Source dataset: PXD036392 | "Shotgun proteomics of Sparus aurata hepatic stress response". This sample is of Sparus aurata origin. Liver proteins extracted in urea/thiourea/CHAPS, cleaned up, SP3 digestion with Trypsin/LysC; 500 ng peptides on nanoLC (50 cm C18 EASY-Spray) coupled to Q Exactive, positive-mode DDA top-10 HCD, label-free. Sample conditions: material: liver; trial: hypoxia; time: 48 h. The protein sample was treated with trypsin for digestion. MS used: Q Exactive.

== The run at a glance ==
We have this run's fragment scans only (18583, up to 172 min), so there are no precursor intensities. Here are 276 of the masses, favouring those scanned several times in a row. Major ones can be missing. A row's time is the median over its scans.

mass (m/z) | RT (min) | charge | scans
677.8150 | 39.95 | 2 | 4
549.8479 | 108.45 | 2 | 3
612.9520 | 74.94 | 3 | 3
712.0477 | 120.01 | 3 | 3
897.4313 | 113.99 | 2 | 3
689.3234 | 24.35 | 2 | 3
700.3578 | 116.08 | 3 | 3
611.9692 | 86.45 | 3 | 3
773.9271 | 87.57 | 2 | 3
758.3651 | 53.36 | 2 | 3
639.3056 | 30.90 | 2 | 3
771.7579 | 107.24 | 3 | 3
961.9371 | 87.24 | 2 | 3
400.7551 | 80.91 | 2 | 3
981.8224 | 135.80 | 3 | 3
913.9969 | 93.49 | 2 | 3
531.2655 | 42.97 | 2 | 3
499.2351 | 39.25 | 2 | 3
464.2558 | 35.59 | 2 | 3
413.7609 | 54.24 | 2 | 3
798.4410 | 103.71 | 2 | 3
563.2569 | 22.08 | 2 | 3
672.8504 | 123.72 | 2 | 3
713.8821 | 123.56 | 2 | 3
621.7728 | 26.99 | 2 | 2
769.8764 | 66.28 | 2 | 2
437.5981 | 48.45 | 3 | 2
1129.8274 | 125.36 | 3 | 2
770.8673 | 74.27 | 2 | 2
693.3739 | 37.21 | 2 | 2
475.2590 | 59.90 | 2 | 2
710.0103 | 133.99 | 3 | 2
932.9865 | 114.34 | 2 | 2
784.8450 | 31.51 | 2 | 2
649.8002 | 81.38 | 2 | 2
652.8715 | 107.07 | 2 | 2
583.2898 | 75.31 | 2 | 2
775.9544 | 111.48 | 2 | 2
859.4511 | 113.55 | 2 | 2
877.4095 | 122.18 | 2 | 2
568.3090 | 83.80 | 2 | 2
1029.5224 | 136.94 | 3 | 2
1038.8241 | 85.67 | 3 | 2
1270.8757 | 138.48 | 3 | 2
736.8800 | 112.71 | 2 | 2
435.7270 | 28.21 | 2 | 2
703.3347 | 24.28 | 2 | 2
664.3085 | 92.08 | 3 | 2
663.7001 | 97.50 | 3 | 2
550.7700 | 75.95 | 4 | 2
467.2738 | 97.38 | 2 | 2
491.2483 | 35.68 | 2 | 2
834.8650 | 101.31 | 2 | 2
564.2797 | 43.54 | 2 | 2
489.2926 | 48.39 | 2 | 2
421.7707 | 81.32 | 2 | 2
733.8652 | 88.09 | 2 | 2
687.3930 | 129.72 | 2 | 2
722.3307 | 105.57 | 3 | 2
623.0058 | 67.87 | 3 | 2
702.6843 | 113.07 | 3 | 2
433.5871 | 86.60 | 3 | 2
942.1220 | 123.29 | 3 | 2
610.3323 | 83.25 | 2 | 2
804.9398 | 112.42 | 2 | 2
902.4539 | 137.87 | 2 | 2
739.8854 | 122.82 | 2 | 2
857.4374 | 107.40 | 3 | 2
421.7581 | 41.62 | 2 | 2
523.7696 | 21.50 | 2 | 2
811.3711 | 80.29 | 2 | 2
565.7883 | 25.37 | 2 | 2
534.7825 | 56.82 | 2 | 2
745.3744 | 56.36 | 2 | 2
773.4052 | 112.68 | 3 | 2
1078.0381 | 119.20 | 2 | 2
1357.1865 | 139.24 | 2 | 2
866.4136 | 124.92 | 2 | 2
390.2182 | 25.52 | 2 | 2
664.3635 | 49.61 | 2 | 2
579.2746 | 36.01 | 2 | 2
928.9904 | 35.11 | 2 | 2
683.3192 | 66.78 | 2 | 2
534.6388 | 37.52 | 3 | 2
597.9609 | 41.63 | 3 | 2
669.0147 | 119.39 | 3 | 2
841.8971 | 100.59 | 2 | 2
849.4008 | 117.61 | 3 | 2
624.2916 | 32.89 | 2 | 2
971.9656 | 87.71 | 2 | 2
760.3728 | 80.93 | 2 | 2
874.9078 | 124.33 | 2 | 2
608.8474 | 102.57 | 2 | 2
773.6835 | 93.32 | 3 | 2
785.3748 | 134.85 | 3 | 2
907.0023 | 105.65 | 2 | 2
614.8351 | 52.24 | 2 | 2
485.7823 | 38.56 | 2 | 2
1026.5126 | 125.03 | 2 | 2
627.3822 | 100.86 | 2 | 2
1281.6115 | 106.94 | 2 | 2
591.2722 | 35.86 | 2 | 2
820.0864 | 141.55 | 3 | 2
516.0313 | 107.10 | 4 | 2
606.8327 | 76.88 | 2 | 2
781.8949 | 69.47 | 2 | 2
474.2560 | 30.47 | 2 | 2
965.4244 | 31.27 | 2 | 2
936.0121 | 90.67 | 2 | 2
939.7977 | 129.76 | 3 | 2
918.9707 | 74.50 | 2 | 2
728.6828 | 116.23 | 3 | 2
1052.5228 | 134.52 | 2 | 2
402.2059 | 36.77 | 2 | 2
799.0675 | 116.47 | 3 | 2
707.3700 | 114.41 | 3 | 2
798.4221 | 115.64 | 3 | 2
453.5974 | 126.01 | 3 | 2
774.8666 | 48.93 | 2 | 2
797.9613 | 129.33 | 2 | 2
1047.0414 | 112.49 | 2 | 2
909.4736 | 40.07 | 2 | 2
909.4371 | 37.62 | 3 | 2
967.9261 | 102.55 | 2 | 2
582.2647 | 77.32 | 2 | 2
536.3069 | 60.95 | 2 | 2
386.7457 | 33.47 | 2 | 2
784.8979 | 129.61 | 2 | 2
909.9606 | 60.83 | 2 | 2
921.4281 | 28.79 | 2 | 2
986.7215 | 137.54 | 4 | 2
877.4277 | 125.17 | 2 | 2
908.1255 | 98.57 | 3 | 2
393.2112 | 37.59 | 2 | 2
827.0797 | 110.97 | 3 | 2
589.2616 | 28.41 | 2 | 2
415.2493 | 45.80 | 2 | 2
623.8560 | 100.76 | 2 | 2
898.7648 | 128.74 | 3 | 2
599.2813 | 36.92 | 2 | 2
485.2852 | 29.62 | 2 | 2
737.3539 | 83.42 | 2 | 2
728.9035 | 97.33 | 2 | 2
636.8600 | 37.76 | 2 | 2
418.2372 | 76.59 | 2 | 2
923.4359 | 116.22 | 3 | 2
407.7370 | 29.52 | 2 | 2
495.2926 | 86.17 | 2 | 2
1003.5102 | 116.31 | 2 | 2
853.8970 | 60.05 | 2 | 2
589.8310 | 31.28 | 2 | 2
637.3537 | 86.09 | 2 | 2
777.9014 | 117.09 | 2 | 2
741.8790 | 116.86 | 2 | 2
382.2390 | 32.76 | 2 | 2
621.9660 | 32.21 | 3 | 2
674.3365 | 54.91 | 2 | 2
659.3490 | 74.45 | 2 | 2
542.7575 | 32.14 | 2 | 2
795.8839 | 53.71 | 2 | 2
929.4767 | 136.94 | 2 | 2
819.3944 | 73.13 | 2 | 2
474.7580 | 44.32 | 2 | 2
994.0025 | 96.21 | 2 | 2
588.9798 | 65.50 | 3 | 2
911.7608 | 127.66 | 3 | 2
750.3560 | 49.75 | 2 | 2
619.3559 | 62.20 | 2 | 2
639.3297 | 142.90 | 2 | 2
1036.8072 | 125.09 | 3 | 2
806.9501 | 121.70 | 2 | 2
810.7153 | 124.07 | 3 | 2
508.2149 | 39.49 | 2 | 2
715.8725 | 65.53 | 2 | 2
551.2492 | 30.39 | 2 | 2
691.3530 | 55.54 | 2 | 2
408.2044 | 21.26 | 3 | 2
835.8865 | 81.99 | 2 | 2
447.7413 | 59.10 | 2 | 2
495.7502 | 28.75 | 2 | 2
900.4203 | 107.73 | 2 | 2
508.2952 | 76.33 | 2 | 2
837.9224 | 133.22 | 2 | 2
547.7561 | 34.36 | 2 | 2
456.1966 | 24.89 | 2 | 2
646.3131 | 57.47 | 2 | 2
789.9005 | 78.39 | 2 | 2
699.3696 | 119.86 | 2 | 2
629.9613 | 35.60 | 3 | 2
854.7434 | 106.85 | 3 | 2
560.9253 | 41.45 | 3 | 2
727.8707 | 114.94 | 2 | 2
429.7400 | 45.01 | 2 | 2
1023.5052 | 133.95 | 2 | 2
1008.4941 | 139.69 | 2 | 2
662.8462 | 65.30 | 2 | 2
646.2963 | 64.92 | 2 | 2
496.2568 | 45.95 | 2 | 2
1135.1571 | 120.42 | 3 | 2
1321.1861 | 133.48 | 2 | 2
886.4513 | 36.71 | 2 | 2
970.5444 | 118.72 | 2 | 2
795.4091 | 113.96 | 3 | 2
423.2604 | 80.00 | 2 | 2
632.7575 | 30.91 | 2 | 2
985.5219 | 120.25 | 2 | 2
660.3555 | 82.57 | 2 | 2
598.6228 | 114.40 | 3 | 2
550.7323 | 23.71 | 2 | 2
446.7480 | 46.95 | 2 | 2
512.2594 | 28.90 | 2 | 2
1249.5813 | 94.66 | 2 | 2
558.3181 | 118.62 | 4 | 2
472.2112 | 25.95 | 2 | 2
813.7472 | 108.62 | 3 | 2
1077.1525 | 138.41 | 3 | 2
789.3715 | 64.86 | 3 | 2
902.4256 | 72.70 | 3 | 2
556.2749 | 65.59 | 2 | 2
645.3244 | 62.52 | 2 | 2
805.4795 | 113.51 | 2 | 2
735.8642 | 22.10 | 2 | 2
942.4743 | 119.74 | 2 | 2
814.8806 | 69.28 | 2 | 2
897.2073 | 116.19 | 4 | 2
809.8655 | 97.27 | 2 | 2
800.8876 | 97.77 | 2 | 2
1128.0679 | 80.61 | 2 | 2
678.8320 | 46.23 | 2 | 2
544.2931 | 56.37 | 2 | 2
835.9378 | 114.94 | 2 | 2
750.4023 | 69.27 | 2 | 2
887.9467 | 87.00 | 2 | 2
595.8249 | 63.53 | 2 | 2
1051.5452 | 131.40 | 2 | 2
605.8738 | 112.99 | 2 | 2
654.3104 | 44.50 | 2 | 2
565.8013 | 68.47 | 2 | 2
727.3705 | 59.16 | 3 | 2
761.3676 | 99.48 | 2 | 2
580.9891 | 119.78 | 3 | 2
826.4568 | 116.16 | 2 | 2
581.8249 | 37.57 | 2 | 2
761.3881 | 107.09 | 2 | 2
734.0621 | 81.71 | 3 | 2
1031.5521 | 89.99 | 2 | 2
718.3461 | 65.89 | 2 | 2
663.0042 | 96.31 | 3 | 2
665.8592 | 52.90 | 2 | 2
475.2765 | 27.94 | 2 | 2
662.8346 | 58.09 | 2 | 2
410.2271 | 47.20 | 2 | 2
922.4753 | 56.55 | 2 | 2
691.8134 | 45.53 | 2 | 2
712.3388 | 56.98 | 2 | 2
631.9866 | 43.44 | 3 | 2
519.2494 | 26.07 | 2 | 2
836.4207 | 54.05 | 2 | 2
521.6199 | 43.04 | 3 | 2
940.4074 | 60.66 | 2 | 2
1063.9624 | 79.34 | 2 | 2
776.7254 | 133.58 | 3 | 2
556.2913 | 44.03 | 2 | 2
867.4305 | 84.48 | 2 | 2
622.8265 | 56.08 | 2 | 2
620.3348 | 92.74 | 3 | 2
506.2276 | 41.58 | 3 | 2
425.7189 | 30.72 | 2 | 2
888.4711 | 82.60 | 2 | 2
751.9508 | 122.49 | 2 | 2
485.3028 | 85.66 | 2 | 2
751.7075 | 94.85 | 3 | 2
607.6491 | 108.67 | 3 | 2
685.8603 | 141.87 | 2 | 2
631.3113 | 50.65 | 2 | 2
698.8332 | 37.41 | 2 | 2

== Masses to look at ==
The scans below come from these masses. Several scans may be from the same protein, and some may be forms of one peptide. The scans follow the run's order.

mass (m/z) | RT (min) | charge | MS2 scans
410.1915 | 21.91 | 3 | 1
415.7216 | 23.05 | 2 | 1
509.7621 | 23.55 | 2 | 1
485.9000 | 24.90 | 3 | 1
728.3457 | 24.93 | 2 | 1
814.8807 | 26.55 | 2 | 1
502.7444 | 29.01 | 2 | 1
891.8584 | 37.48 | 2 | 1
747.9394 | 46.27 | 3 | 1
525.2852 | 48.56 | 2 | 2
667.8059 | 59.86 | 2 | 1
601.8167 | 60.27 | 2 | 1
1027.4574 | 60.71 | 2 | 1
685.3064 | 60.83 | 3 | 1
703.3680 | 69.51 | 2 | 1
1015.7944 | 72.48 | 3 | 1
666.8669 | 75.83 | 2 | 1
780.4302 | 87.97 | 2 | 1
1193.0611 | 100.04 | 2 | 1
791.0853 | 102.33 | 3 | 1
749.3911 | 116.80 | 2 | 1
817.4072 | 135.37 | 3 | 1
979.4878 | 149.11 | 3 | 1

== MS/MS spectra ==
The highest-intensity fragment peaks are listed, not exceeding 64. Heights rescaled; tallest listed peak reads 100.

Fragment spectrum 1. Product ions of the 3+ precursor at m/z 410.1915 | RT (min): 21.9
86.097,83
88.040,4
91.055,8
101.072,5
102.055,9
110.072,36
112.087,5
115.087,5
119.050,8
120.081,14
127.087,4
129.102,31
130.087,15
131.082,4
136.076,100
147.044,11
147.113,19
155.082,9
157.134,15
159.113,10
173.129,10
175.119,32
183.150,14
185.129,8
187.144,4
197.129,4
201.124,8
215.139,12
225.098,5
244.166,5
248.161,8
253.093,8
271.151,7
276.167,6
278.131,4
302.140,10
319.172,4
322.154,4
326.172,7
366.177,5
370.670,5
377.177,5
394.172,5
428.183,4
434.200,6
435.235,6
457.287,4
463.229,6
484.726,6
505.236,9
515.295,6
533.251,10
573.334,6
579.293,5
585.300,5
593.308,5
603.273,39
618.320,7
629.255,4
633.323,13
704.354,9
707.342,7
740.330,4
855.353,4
Proposed sequence: YPIDHPESDR, probability 0.99
From: a variant or close relative of PARP catalytic domain-containing protein (A0A671XHZ7)
Peak labels:
175.119	y1 +R
377.177	y3 +SD
603.273	y5 +PE
302.140	y5(2+)
740.330	y6 +H
370.670	y6(2+)
855.353	y7 +D
428.183	y7(2+)
484.726	y8(2+) +I
533.251	y9(2+) +P
225.098	int(DH-CO)
253.093	int(DH)
326.172	int(PID)
366.177	int(IDH)
463.229	int(PIDH)
86.097	immonium L/I
88.040	immonium D
102.055	immonium E
110.072	immonium H
112.087	immonium R-NH3
136.076	immonium Y

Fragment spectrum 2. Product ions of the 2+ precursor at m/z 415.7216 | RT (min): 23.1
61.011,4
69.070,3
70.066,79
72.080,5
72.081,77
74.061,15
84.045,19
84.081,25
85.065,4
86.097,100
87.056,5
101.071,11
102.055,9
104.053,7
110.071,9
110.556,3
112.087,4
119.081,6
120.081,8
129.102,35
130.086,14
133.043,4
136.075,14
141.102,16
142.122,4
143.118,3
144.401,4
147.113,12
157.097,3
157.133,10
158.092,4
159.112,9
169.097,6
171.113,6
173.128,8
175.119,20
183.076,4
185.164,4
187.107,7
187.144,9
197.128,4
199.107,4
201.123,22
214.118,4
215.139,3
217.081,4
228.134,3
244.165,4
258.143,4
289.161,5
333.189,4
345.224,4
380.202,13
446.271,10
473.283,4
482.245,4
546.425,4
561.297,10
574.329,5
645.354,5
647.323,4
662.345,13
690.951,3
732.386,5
Proposed sequence: APTDLTGR, probability 0.99
From: Cysteine--tRNA ligase, cytoplasmic (CARS1, A0A671X7Q2)
Peak labels:
175.119	y1 +R
333.189	y3 +TG
446.271	y4 +L
561.297	y5 +D
662.345	y6 +T
380.202	y7(2+) +P
169.097	b2 +AP
158.092	y1-NH3
141.102	a2
70.066	immonium P
74.061	immonium T
86.097	immonium L/I
112.087	immonium R-NH3

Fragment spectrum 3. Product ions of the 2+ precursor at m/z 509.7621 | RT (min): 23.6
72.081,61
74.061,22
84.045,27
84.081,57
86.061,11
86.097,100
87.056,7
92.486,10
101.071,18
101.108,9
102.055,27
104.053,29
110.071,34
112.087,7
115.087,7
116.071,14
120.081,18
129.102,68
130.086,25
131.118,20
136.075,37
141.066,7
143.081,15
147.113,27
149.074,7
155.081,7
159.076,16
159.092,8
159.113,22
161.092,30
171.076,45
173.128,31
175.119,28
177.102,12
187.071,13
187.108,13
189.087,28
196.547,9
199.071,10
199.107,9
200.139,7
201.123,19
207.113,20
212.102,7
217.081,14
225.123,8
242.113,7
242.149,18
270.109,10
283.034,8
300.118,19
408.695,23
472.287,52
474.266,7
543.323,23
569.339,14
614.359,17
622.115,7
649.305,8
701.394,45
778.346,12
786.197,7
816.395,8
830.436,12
Proposed sequence: TSESAAPSLR, probability 0.99
From: LIM domain and actin-binding protein 1-like (LOC115584052, A0A671YEX2)
Peak labels:
175.119	y1 +R
472.287	y4 +PSL
543.323	y5 +A
614.359	y6 +A
701.394	y7 +S
830.436	y8 +E
189.087	b2 +TS
171.076	b2-H2O
300.118	b3-H2O
74.061	a1
161.092	a2
84.045	immonium E-H2O
86.097	immonium L/I
102.055	immonium E
112.087	immonium R-NH3

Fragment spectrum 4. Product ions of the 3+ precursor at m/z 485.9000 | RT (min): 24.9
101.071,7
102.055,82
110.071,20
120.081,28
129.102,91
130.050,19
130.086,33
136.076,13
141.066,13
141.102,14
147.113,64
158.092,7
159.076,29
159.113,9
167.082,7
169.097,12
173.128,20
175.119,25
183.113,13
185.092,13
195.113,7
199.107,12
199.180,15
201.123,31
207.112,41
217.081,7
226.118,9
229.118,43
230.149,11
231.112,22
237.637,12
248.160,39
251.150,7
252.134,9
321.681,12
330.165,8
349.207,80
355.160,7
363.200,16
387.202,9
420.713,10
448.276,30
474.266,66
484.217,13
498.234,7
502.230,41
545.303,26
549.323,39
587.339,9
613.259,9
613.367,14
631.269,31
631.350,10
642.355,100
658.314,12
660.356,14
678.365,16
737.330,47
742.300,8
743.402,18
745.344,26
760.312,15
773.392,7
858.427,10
Proposed sequence: EFKDEEETVTTK, probability 0.99
From: Clathrin interactor 1a (clint1a, A0A671Z374)
Peak labels:
147.113	y1 +K
248.160	y2 +T
349.207	y3 +T
448.276	y4 +V
549.323	y5 +T
678.365	y6 +E
129.102	y1-H2O
130.086	y1-NH3
230.149	y2-H2O
660.356	y6-H2O
387.202	b3-H2O
502.230	b4-H2O
631.269	b5-H2O
760.312	b6-H2O
102.055	a1
330.165	int(ETV)
120.081	immonium F

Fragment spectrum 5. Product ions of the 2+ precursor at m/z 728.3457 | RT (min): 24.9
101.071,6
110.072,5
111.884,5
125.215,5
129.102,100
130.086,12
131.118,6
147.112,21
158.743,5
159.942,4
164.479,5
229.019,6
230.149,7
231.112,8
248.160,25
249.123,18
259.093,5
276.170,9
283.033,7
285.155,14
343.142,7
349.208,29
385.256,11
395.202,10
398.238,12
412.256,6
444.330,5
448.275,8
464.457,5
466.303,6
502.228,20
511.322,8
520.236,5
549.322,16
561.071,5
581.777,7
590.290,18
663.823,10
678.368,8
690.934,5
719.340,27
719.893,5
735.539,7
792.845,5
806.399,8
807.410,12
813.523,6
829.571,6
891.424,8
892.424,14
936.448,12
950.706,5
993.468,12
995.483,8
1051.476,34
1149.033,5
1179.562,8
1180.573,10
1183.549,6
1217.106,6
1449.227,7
The same neutral mass as scan 4, in a different charge state and at about the same time. Shared peaks include that scan's y1, y2, y3, y4, y5 and y6.
Proposed sequence: EFKDEEETVTTK, probability 0.99
From: Clathrin interactor 1a (clint1a, A0A671Z374)
Peak labels:
147.112	y1 +K
248.160	y2 +T
349.208	y3 +T
448.275	y4 +V
549.322	y5 +T
678.368	y6 +E
807.410	y7 +E
936.448	y8 +E
1051.476	y9 +D
1179.562	y10 +K
590.290	y10(2+)
663.823	y11(2+) +F
520.236	b4
129.102	y1-H2O
130.086	y1-NH3
230.149	y2-H2O
395.202	y7-H2O(2+)
581.777	y10-NH3(2+)
502.228	b4-H2O
249.123	a2
719.340	precursor-H2O(2+)
259.093	int(EE)
276.170	int(FK)
1180.573	y10 isotope

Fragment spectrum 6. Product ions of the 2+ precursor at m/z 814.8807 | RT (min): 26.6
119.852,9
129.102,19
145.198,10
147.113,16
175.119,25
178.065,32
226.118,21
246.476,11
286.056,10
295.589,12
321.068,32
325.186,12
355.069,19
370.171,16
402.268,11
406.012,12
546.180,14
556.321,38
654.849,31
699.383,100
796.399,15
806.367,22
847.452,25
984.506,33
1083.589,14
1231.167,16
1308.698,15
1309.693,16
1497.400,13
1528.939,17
Proposed sequence: C[+57.0215]C[+57.0215]PQVHGVTNDTIK, probability 0.90
From: Histidine ammonia-lyase (HAL, A0A671U271)
Peak labels:
147.113	y1 +K
847.452	y8
984.506	y9 +H
1083.589	y10 +V
1308.698	y12 +PQ
654.849	y12(2+)
321.068	b2 +C[+57.0215]C[+57.0215]
546.180	b4 +PQ
129.102	y1-H2O
806.367	precursor-NH3(2+)
325.186	int(PQV)
1309.693	y12 isotope

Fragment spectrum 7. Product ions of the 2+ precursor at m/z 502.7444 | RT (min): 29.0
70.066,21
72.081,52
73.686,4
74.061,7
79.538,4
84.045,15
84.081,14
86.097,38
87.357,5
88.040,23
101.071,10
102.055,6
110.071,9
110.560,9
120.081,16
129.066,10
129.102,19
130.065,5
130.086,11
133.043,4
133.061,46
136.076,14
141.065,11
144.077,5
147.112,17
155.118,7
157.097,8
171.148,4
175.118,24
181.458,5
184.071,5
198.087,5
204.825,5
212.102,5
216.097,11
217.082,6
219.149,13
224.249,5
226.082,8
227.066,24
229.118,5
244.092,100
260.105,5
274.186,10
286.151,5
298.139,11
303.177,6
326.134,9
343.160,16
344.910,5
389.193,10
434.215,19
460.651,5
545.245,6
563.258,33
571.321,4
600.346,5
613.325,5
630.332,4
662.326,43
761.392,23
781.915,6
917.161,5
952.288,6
Proposed sequence: DQVVEMQR, probability 0.99
From: Fibrinogen alpha chain (fga, A0A671UFZ0)
Peak labels:
175.118	y1 +R
303.177	y2 +Q
434.215	y3 +M
563.258	y4 +E
662.326	y5 +V
761.392	y6 +V
244.092	b2 +DQ
343.160	b3 +V
286.151	y2-NH3
545.245	y4-H2O
226.082	b2-H2O
227.066	b2-NH3
326.134	b3-NH3
88.040	a1
216.097	a2
229.118	int(VE)
260.105	int(MQ)
72.081	immonium V
84.045	immonium E-H2O
101.071	immonium Q
102.055	immonium E

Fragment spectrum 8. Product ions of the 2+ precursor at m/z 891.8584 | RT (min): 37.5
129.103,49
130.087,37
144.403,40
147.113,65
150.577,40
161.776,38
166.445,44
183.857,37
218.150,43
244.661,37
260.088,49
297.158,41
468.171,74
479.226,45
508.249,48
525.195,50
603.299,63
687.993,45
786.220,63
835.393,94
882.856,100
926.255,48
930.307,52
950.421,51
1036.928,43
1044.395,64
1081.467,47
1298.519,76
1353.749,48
Proposed sequence: QPSGDGC[+57.0215]MDLNEC[+57.0215]TAK, probability 0.90
From: Fibrillin-1 (FBN1, A0A671W6E2)
Peak labels:
147.113	y1 +K
218.150	y2 +A
479.226	y4 +C[+57.0215]T
835.393	y7 +LNE
950.421	y8 +D
1081.467	y9 +M
1298.519	y11 +GC[+57.0215]
129.103	y1-H2O
130.087	y1-NH3
468.171	b5-NH3
525.195	b6-NH3
930.307	b9-H2O
882.856	precursor-H2O(2+)
260.088	int(SGD)

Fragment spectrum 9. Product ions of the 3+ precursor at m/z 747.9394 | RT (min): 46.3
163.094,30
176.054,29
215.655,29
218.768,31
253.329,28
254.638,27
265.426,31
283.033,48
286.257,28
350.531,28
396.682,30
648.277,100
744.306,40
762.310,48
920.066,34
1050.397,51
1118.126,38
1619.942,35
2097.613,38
Proposed sequence: C[+57.0215]GYGTDSGFSC[+57.0215]QC[+57.0215]NPSC[+57.0215]ER, probability 0.60
From: Uridylate-specific endoribonuclease (ENDOU, A0A671TIF3), if the peptide is right
Peak labels:
648.277	y5
762.310	y6 +N
1050.397	y8 +QC[+57.0215]
744.306	y6-H2O

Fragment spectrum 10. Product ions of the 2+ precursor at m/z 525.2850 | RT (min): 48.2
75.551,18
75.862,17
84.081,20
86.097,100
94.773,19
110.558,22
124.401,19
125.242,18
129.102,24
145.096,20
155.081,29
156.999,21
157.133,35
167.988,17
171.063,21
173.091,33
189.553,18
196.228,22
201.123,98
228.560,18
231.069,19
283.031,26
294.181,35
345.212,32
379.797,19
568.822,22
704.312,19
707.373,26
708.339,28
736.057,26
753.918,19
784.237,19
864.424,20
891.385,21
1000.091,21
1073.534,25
Proposed sequence: ATAVLNGEFK, probability 0.90
From: Thioredoxin-dependent peroxide reductase, mitochondrial (PRDX3, A0A671XM95)
Peak labels:
294.181	y2 +FK
707.373	y6
173.091	b2 +AT
129.102	y1-H2O
155.081	b2-H2O
145.096	a2
84.081	immonium K-NH3
86.097	immonium L/I

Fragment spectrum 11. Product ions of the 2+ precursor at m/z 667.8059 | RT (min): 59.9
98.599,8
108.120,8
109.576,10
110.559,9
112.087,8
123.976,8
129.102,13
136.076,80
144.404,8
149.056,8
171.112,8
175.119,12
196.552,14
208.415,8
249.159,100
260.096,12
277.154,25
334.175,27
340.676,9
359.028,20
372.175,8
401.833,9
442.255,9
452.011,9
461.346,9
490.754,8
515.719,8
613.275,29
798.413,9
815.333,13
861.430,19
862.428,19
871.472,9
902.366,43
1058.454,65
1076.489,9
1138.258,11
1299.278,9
Proposed sequence: YIGVSSDSMGYR, probability 0.99
From: Clathrin interactor 1a (clint1a, A0A671Z374)
Peak labels:
175.119	y1 +R
613.275	y5
815.333	y7 +SD
902.366	y8 +S
1058.454	y10 +GV
277.154	b2 +YI
334.175	b3 +G
249.159	a2
171.112	int(IG)
112.087	immonium R-NH3
136.076	immonium Y

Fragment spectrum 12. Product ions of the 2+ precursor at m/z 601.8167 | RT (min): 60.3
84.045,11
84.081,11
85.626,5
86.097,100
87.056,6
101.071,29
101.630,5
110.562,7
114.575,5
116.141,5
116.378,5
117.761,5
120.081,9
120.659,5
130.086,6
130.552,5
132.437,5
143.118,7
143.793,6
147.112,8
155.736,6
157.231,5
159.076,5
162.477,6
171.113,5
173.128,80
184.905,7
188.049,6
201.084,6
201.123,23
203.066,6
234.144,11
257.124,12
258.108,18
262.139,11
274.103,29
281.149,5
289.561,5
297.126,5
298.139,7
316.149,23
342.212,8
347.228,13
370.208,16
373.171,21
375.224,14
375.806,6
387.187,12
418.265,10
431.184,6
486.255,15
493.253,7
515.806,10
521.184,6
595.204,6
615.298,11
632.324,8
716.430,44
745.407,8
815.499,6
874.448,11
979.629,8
Proposed sequence: SLQEIQELDK, probability 0.99
From: Rho GDP-dissociation inhibitor 1 (ARHGDIA, A0A671YPH1)
Peak labels:
147.112	y1 +K
262.139	y2 +D
375.224	y3 +L
632.324	y5 +QE
745.407	y6 +I
874.448	y7 +E
201.123	b2 +SL
130.086	y1-NH3
486.255	y4-H2O
615.298	y5-NH3
173.128	a2
84.045	immonium E-H2O
84.081	immonium K-NH3
86.097	immonium L/I
101.071	immonium Q

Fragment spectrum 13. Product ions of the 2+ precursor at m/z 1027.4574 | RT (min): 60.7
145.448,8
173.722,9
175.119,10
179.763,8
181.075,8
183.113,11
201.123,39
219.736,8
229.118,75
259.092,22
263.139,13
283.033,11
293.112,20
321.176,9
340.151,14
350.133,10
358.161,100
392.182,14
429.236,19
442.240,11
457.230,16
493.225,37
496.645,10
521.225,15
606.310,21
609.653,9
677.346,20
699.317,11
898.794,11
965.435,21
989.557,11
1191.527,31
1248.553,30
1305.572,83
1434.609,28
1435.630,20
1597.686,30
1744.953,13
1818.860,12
Proposed sequence: VEEVYEGGPEC[+57.0215]QALGDSSK, probability 0.99
From: Fibrinogen alpha chain (fga, A0A671UFZ0)
Peak labels:
321.176	y3 +SSK
493.225	y5 +GD
606.310	y6 +L
677.346	y7 +A
965.435	y9 +C[+57.0215]Q
1191.527	y11 +PE
1248.553	y12 +G
1305.572	y13 +G
1434.609	y14 +E
1597.686	y15 +Y
229.118	b2 +VE
358.161	b3 +E
457.230	b4 +V
340.151	b3-H2O
201.123	a2
429.236	a4
259.092	int(EE)
263.139	int(VY)
293.112	int(YE)
350.133	int(YEG)
392.182	int(EVY)
521.225	int(EEVY)
699.317	int(PEC[+57.0215]QAL)

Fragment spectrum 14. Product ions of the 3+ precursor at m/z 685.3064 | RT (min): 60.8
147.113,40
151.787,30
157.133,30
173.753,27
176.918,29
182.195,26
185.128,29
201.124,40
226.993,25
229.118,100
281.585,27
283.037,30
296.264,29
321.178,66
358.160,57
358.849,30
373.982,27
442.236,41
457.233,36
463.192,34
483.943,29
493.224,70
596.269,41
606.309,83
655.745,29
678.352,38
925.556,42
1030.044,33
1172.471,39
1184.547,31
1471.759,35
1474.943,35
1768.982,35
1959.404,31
The same neutral mass as scan 13, in a different charge state and at about the same time. Shared peaks include that scan's b2, b3, b4, y3, y5 and y6.
Proposed sequence: VEEVYEGGPEC[+57.0215]QALGDSSK, probability 0.90
From: Fibrinogen alpha chain (fga, A0A671UFZ0)
Peak labels:
147.113	y1 +K
321.178	y3 +SS
493.224	y5 +GD
606.309	y6 +L
596.269	y11(2+)
229.118	b2 +VE
358.160	b3 +E
457.233	b4 +V
201.124	a2
157.133	int(AL-CO)
185.128	int(AL)

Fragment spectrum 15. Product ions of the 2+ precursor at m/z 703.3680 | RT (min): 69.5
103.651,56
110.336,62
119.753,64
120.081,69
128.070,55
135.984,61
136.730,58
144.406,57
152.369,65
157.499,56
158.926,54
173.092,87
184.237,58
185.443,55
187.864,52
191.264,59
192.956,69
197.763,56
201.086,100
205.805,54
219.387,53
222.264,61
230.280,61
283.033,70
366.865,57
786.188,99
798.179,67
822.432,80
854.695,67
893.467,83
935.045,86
Proposed sequence: AEAQLAYELQAAK, probability 0.90
From: Flotillin (FLOT2, A0A671YIX3)
Peak labels:
822.432	y7
893.467	y8 +A
201.086	b2 +AE
173.092	a2

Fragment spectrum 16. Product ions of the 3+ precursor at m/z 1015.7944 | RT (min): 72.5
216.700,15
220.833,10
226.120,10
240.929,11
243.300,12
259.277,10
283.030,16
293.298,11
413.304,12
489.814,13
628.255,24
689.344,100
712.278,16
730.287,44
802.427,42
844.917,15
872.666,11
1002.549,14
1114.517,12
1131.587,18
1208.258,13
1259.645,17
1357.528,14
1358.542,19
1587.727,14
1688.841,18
Proposed sequence: TPDESAEPQDSAEPASSSQESLLPATDASK, probability 0.60
From: La ribonucleoprotein 1B (larp1b, A0A671XEP1), if the peptide is right
Peak labels:
689.344	y7
802.427	y8 +L
1002.549	y10 +SL
1131.587	y11 +E
1259.645	y12 +Q
1688.841	y17
844.917	y17(2+)
730.287	b7
1357.528	b13
712.278	b7-H2O
226.120	int(PQ)
628.255	int(PQDSAE)
1358.542	b13 isotope

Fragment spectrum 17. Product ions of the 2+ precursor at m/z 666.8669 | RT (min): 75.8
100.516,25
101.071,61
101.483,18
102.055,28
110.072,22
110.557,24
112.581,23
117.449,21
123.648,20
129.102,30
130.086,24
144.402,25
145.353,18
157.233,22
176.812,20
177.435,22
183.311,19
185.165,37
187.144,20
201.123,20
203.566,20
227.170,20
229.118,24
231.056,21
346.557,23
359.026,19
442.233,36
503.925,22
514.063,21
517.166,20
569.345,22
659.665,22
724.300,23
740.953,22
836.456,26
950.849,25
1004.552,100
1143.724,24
Proposed sequence: LSQPATLNSFVR, probability 0.90
From: trypsin (LOC115567117, A0A671XIK9)
Peak labels:
836.456	y7
1004.552	y9 +PA
201.123	b2 +LS
101.071	immonium Q

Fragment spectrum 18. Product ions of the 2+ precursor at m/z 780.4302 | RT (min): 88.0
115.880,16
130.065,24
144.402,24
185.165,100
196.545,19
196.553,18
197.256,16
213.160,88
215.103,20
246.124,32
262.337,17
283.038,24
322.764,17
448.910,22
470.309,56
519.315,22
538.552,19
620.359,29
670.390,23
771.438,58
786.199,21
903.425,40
Proposed sequence: IVIEDEQLTLGTTK, probability 0.60
From: Twinfilin-1 (TWF1, A0A671YCK4), if the peptide is right
Peak labels:
519.315	y5
620.359	y6 +T
213.160	b2 +IV
185.165	a2
771.438	precursor-H2O(2+)

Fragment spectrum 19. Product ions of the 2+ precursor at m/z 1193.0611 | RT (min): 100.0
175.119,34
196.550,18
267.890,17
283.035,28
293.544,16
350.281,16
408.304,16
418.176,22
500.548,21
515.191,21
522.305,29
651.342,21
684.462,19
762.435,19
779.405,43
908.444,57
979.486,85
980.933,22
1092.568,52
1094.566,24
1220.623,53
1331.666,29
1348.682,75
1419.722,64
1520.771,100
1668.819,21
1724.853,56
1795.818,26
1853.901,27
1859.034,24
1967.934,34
Proposed sequence: MTGQNEGFTAQQLAEQETFVR, probability 0.99
From: Uridylate-specific endoribonuclease (ENDOU, A0A671TIF3)
Peak labels:
175.119	y1 +R
522.305	y4 +TFV
651.342	y5 +E
779.405	y6 +Q
908.444	y7 +E
979.486	y8 +A
1092.568	y9 +L
1220.623	y10 +Q
1348.682	y11 +Q
1419.722	y12 +A
1520.771	y13 +T
1724.853	y15 +GF
1853.901	y16 +E
1967.934	y17 +N
418.176	b4
1331.666	y11-NH3
515.191	b5-NH3

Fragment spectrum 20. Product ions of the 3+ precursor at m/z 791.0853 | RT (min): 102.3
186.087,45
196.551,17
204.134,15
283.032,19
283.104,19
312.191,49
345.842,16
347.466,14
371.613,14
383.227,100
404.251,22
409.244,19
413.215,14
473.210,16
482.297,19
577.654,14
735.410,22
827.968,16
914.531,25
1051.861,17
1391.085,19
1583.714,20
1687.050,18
Proposed sequence: NANLPTLGFTHYQPAQLTTVGK, probability 0.90
From: Adenylosuccinate lyase (ADSL, A0A671WJR6)
Peak labels:
204.134	y2 +GK
404.251	y4 +TV
409.244	y8(2+)
914.531	y9 +P
186.087	b2 +NA
413.215	b4 +NL
283.104	b3-NH3
312.191	int(LPT)

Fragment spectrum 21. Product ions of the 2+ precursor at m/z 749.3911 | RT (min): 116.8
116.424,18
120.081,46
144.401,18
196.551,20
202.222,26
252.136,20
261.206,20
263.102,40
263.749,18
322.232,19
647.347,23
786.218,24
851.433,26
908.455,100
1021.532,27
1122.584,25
Proposed sequence: FDLTLGASSVGQFR, probability 0.90
From: Bactericidal permeability-increasing protein (LOC115583869, A0A671Z349)
Peak labels:
851.433	y8
908.455	y9 +G
1021.532	y10 +L
1122.584	y11 +T
263.102	b2 +FD
120.081	immonium F

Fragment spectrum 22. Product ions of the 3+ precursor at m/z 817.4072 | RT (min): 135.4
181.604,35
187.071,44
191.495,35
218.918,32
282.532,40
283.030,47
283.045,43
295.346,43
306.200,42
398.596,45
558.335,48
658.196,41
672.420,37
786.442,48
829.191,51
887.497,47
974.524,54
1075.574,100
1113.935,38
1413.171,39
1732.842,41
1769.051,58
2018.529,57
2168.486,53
Proposed sequence: EPGEYISLDGNSLTSTDLVNLGR, probability 0.60
From: Histidine ammonia-lyase (HAL, A0A671U271), if the peptide is right
Peak labels:
558.335	y5
786.442	y7 +DL
887.497	y8 +T
974.524	y9 +S
1075.574	y10 +T

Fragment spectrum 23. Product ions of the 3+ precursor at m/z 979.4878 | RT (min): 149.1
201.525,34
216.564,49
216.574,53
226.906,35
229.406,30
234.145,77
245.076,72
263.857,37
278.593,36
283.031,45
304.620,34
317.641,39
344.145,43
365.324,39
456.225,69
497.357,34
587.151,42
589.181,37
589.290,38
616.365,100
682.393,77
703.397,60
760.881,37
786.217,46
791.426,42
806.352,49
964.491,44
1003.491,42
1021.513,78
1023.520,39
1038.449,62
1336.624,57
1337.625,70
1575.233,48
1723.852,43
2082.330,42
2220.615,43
Proposed sequence: EDVFTDVPMVQLLLGEEGSSSSPATISK, probability 0.90
From: Fibrinogen alpha chain (fga, A0A671UFZ0)
Peak labels:
234.145	y2 +SK
616.365	y6
703.397	y7 +S
964.491	y10 +SSS
1021.513	y11 +G
1336.624	y14 +GEE
245.076	b2 +ED
344.145	b3 +V
806.352	b7
456.225	int(PMVQ)
682.393	int(PMVQLL)
1337.625	y14 isotope

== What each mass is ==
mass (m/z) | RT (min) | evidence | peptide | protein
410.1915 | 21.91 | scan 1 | YPIDHPESDR | a variant or close relative of PARP catalytic domain-containing protein (A0A671XHZ7)
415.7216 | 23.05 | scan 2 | APTDLTGR | CARS1
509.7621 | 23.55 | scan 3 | TSESAAPSLR | LIM domain and actin-binding protein 1-like (A0A671YEX2)
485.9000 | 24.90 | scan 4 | EFKDEEETVTTK | clint1a
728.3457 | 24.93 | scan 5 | EFKDEEETVTTK | clint1a
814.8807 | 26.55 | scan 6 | C[+57.0215]C[+57.0215]PQVHGVTNDTIK | HAL
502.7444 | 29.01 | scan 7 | DQVVEMQR | fga
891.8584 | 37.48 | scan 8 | QPSGDGC[+57.0215]MDLNEC[+57.0215]TAK | FBN1
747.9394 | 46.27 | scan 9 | C[+57.0215]GYGTDSGFSC[+57.0215]QC[+57.0215]NPSC[+57.0215]ER (uncertain) | ENDOU, if the peptide is right
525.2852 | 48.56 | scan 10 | ATAVLNGEFK | PRDX3
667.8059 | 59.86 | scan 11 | YIGVSSDSMGYR | clint1a
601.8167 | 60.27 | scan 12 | SLQEIQELDK | ARHGDIA
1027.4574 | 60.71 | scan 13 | VEEVYEGGPEC[+57.0215]QALGDSSK | fga
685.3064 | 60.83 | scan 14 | VEEVYEGGPEC[+57.0215]QALGDSSK | fga
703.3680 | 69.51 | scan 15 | AEAQLAYELQAAK | FLOT2
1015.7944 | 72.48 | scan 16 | TPDESAEPQDSAEPASSSQESLLPATDASK (uncertain) | larp1b, if the peptide is right
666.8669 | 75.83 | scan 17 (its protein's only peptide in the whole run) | LSQPATLNSFVR | trypsin (A0A671XIK9) (rests on one peptide)
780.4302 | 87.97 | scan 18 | IVIEDEQLTLGTTK (uncertain) | TWF1, if the peptide is right
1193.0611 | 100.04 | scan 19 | MTGQNEGFTAQQLAEQETFVR | ENDOU
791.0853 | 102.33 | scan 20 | NANLPTLGFTHYQPAQLTTVGK | ADSL
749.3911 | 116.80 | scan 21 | FDLTLGASSVGQFR | Bactericidal permeability-increasing protein (A0A671Z349)
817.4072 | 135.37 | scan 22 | EPGEYISLDGNSLTSTDLVNLGR (uncertain) | HAL, if the peptide is right
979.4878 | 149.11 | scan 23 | EDVFTDVPMVQLLLGEEGSSSSPATISK | fga

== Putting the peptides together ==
- Scans 4, 5 and 11: 2 peptides of Clathrin interactor 1a (clint1a, A0A671Z374). These scans cover residues 159-170 and 252-263 of its 618 residues.
- Scans 7, 13, 14 and 23: 3 peptides of Fibrinogen alpha chain (fga, A0A671UFZ0). These scans cover residues 187-194, 279-306 and 396-414 of its 723 residues.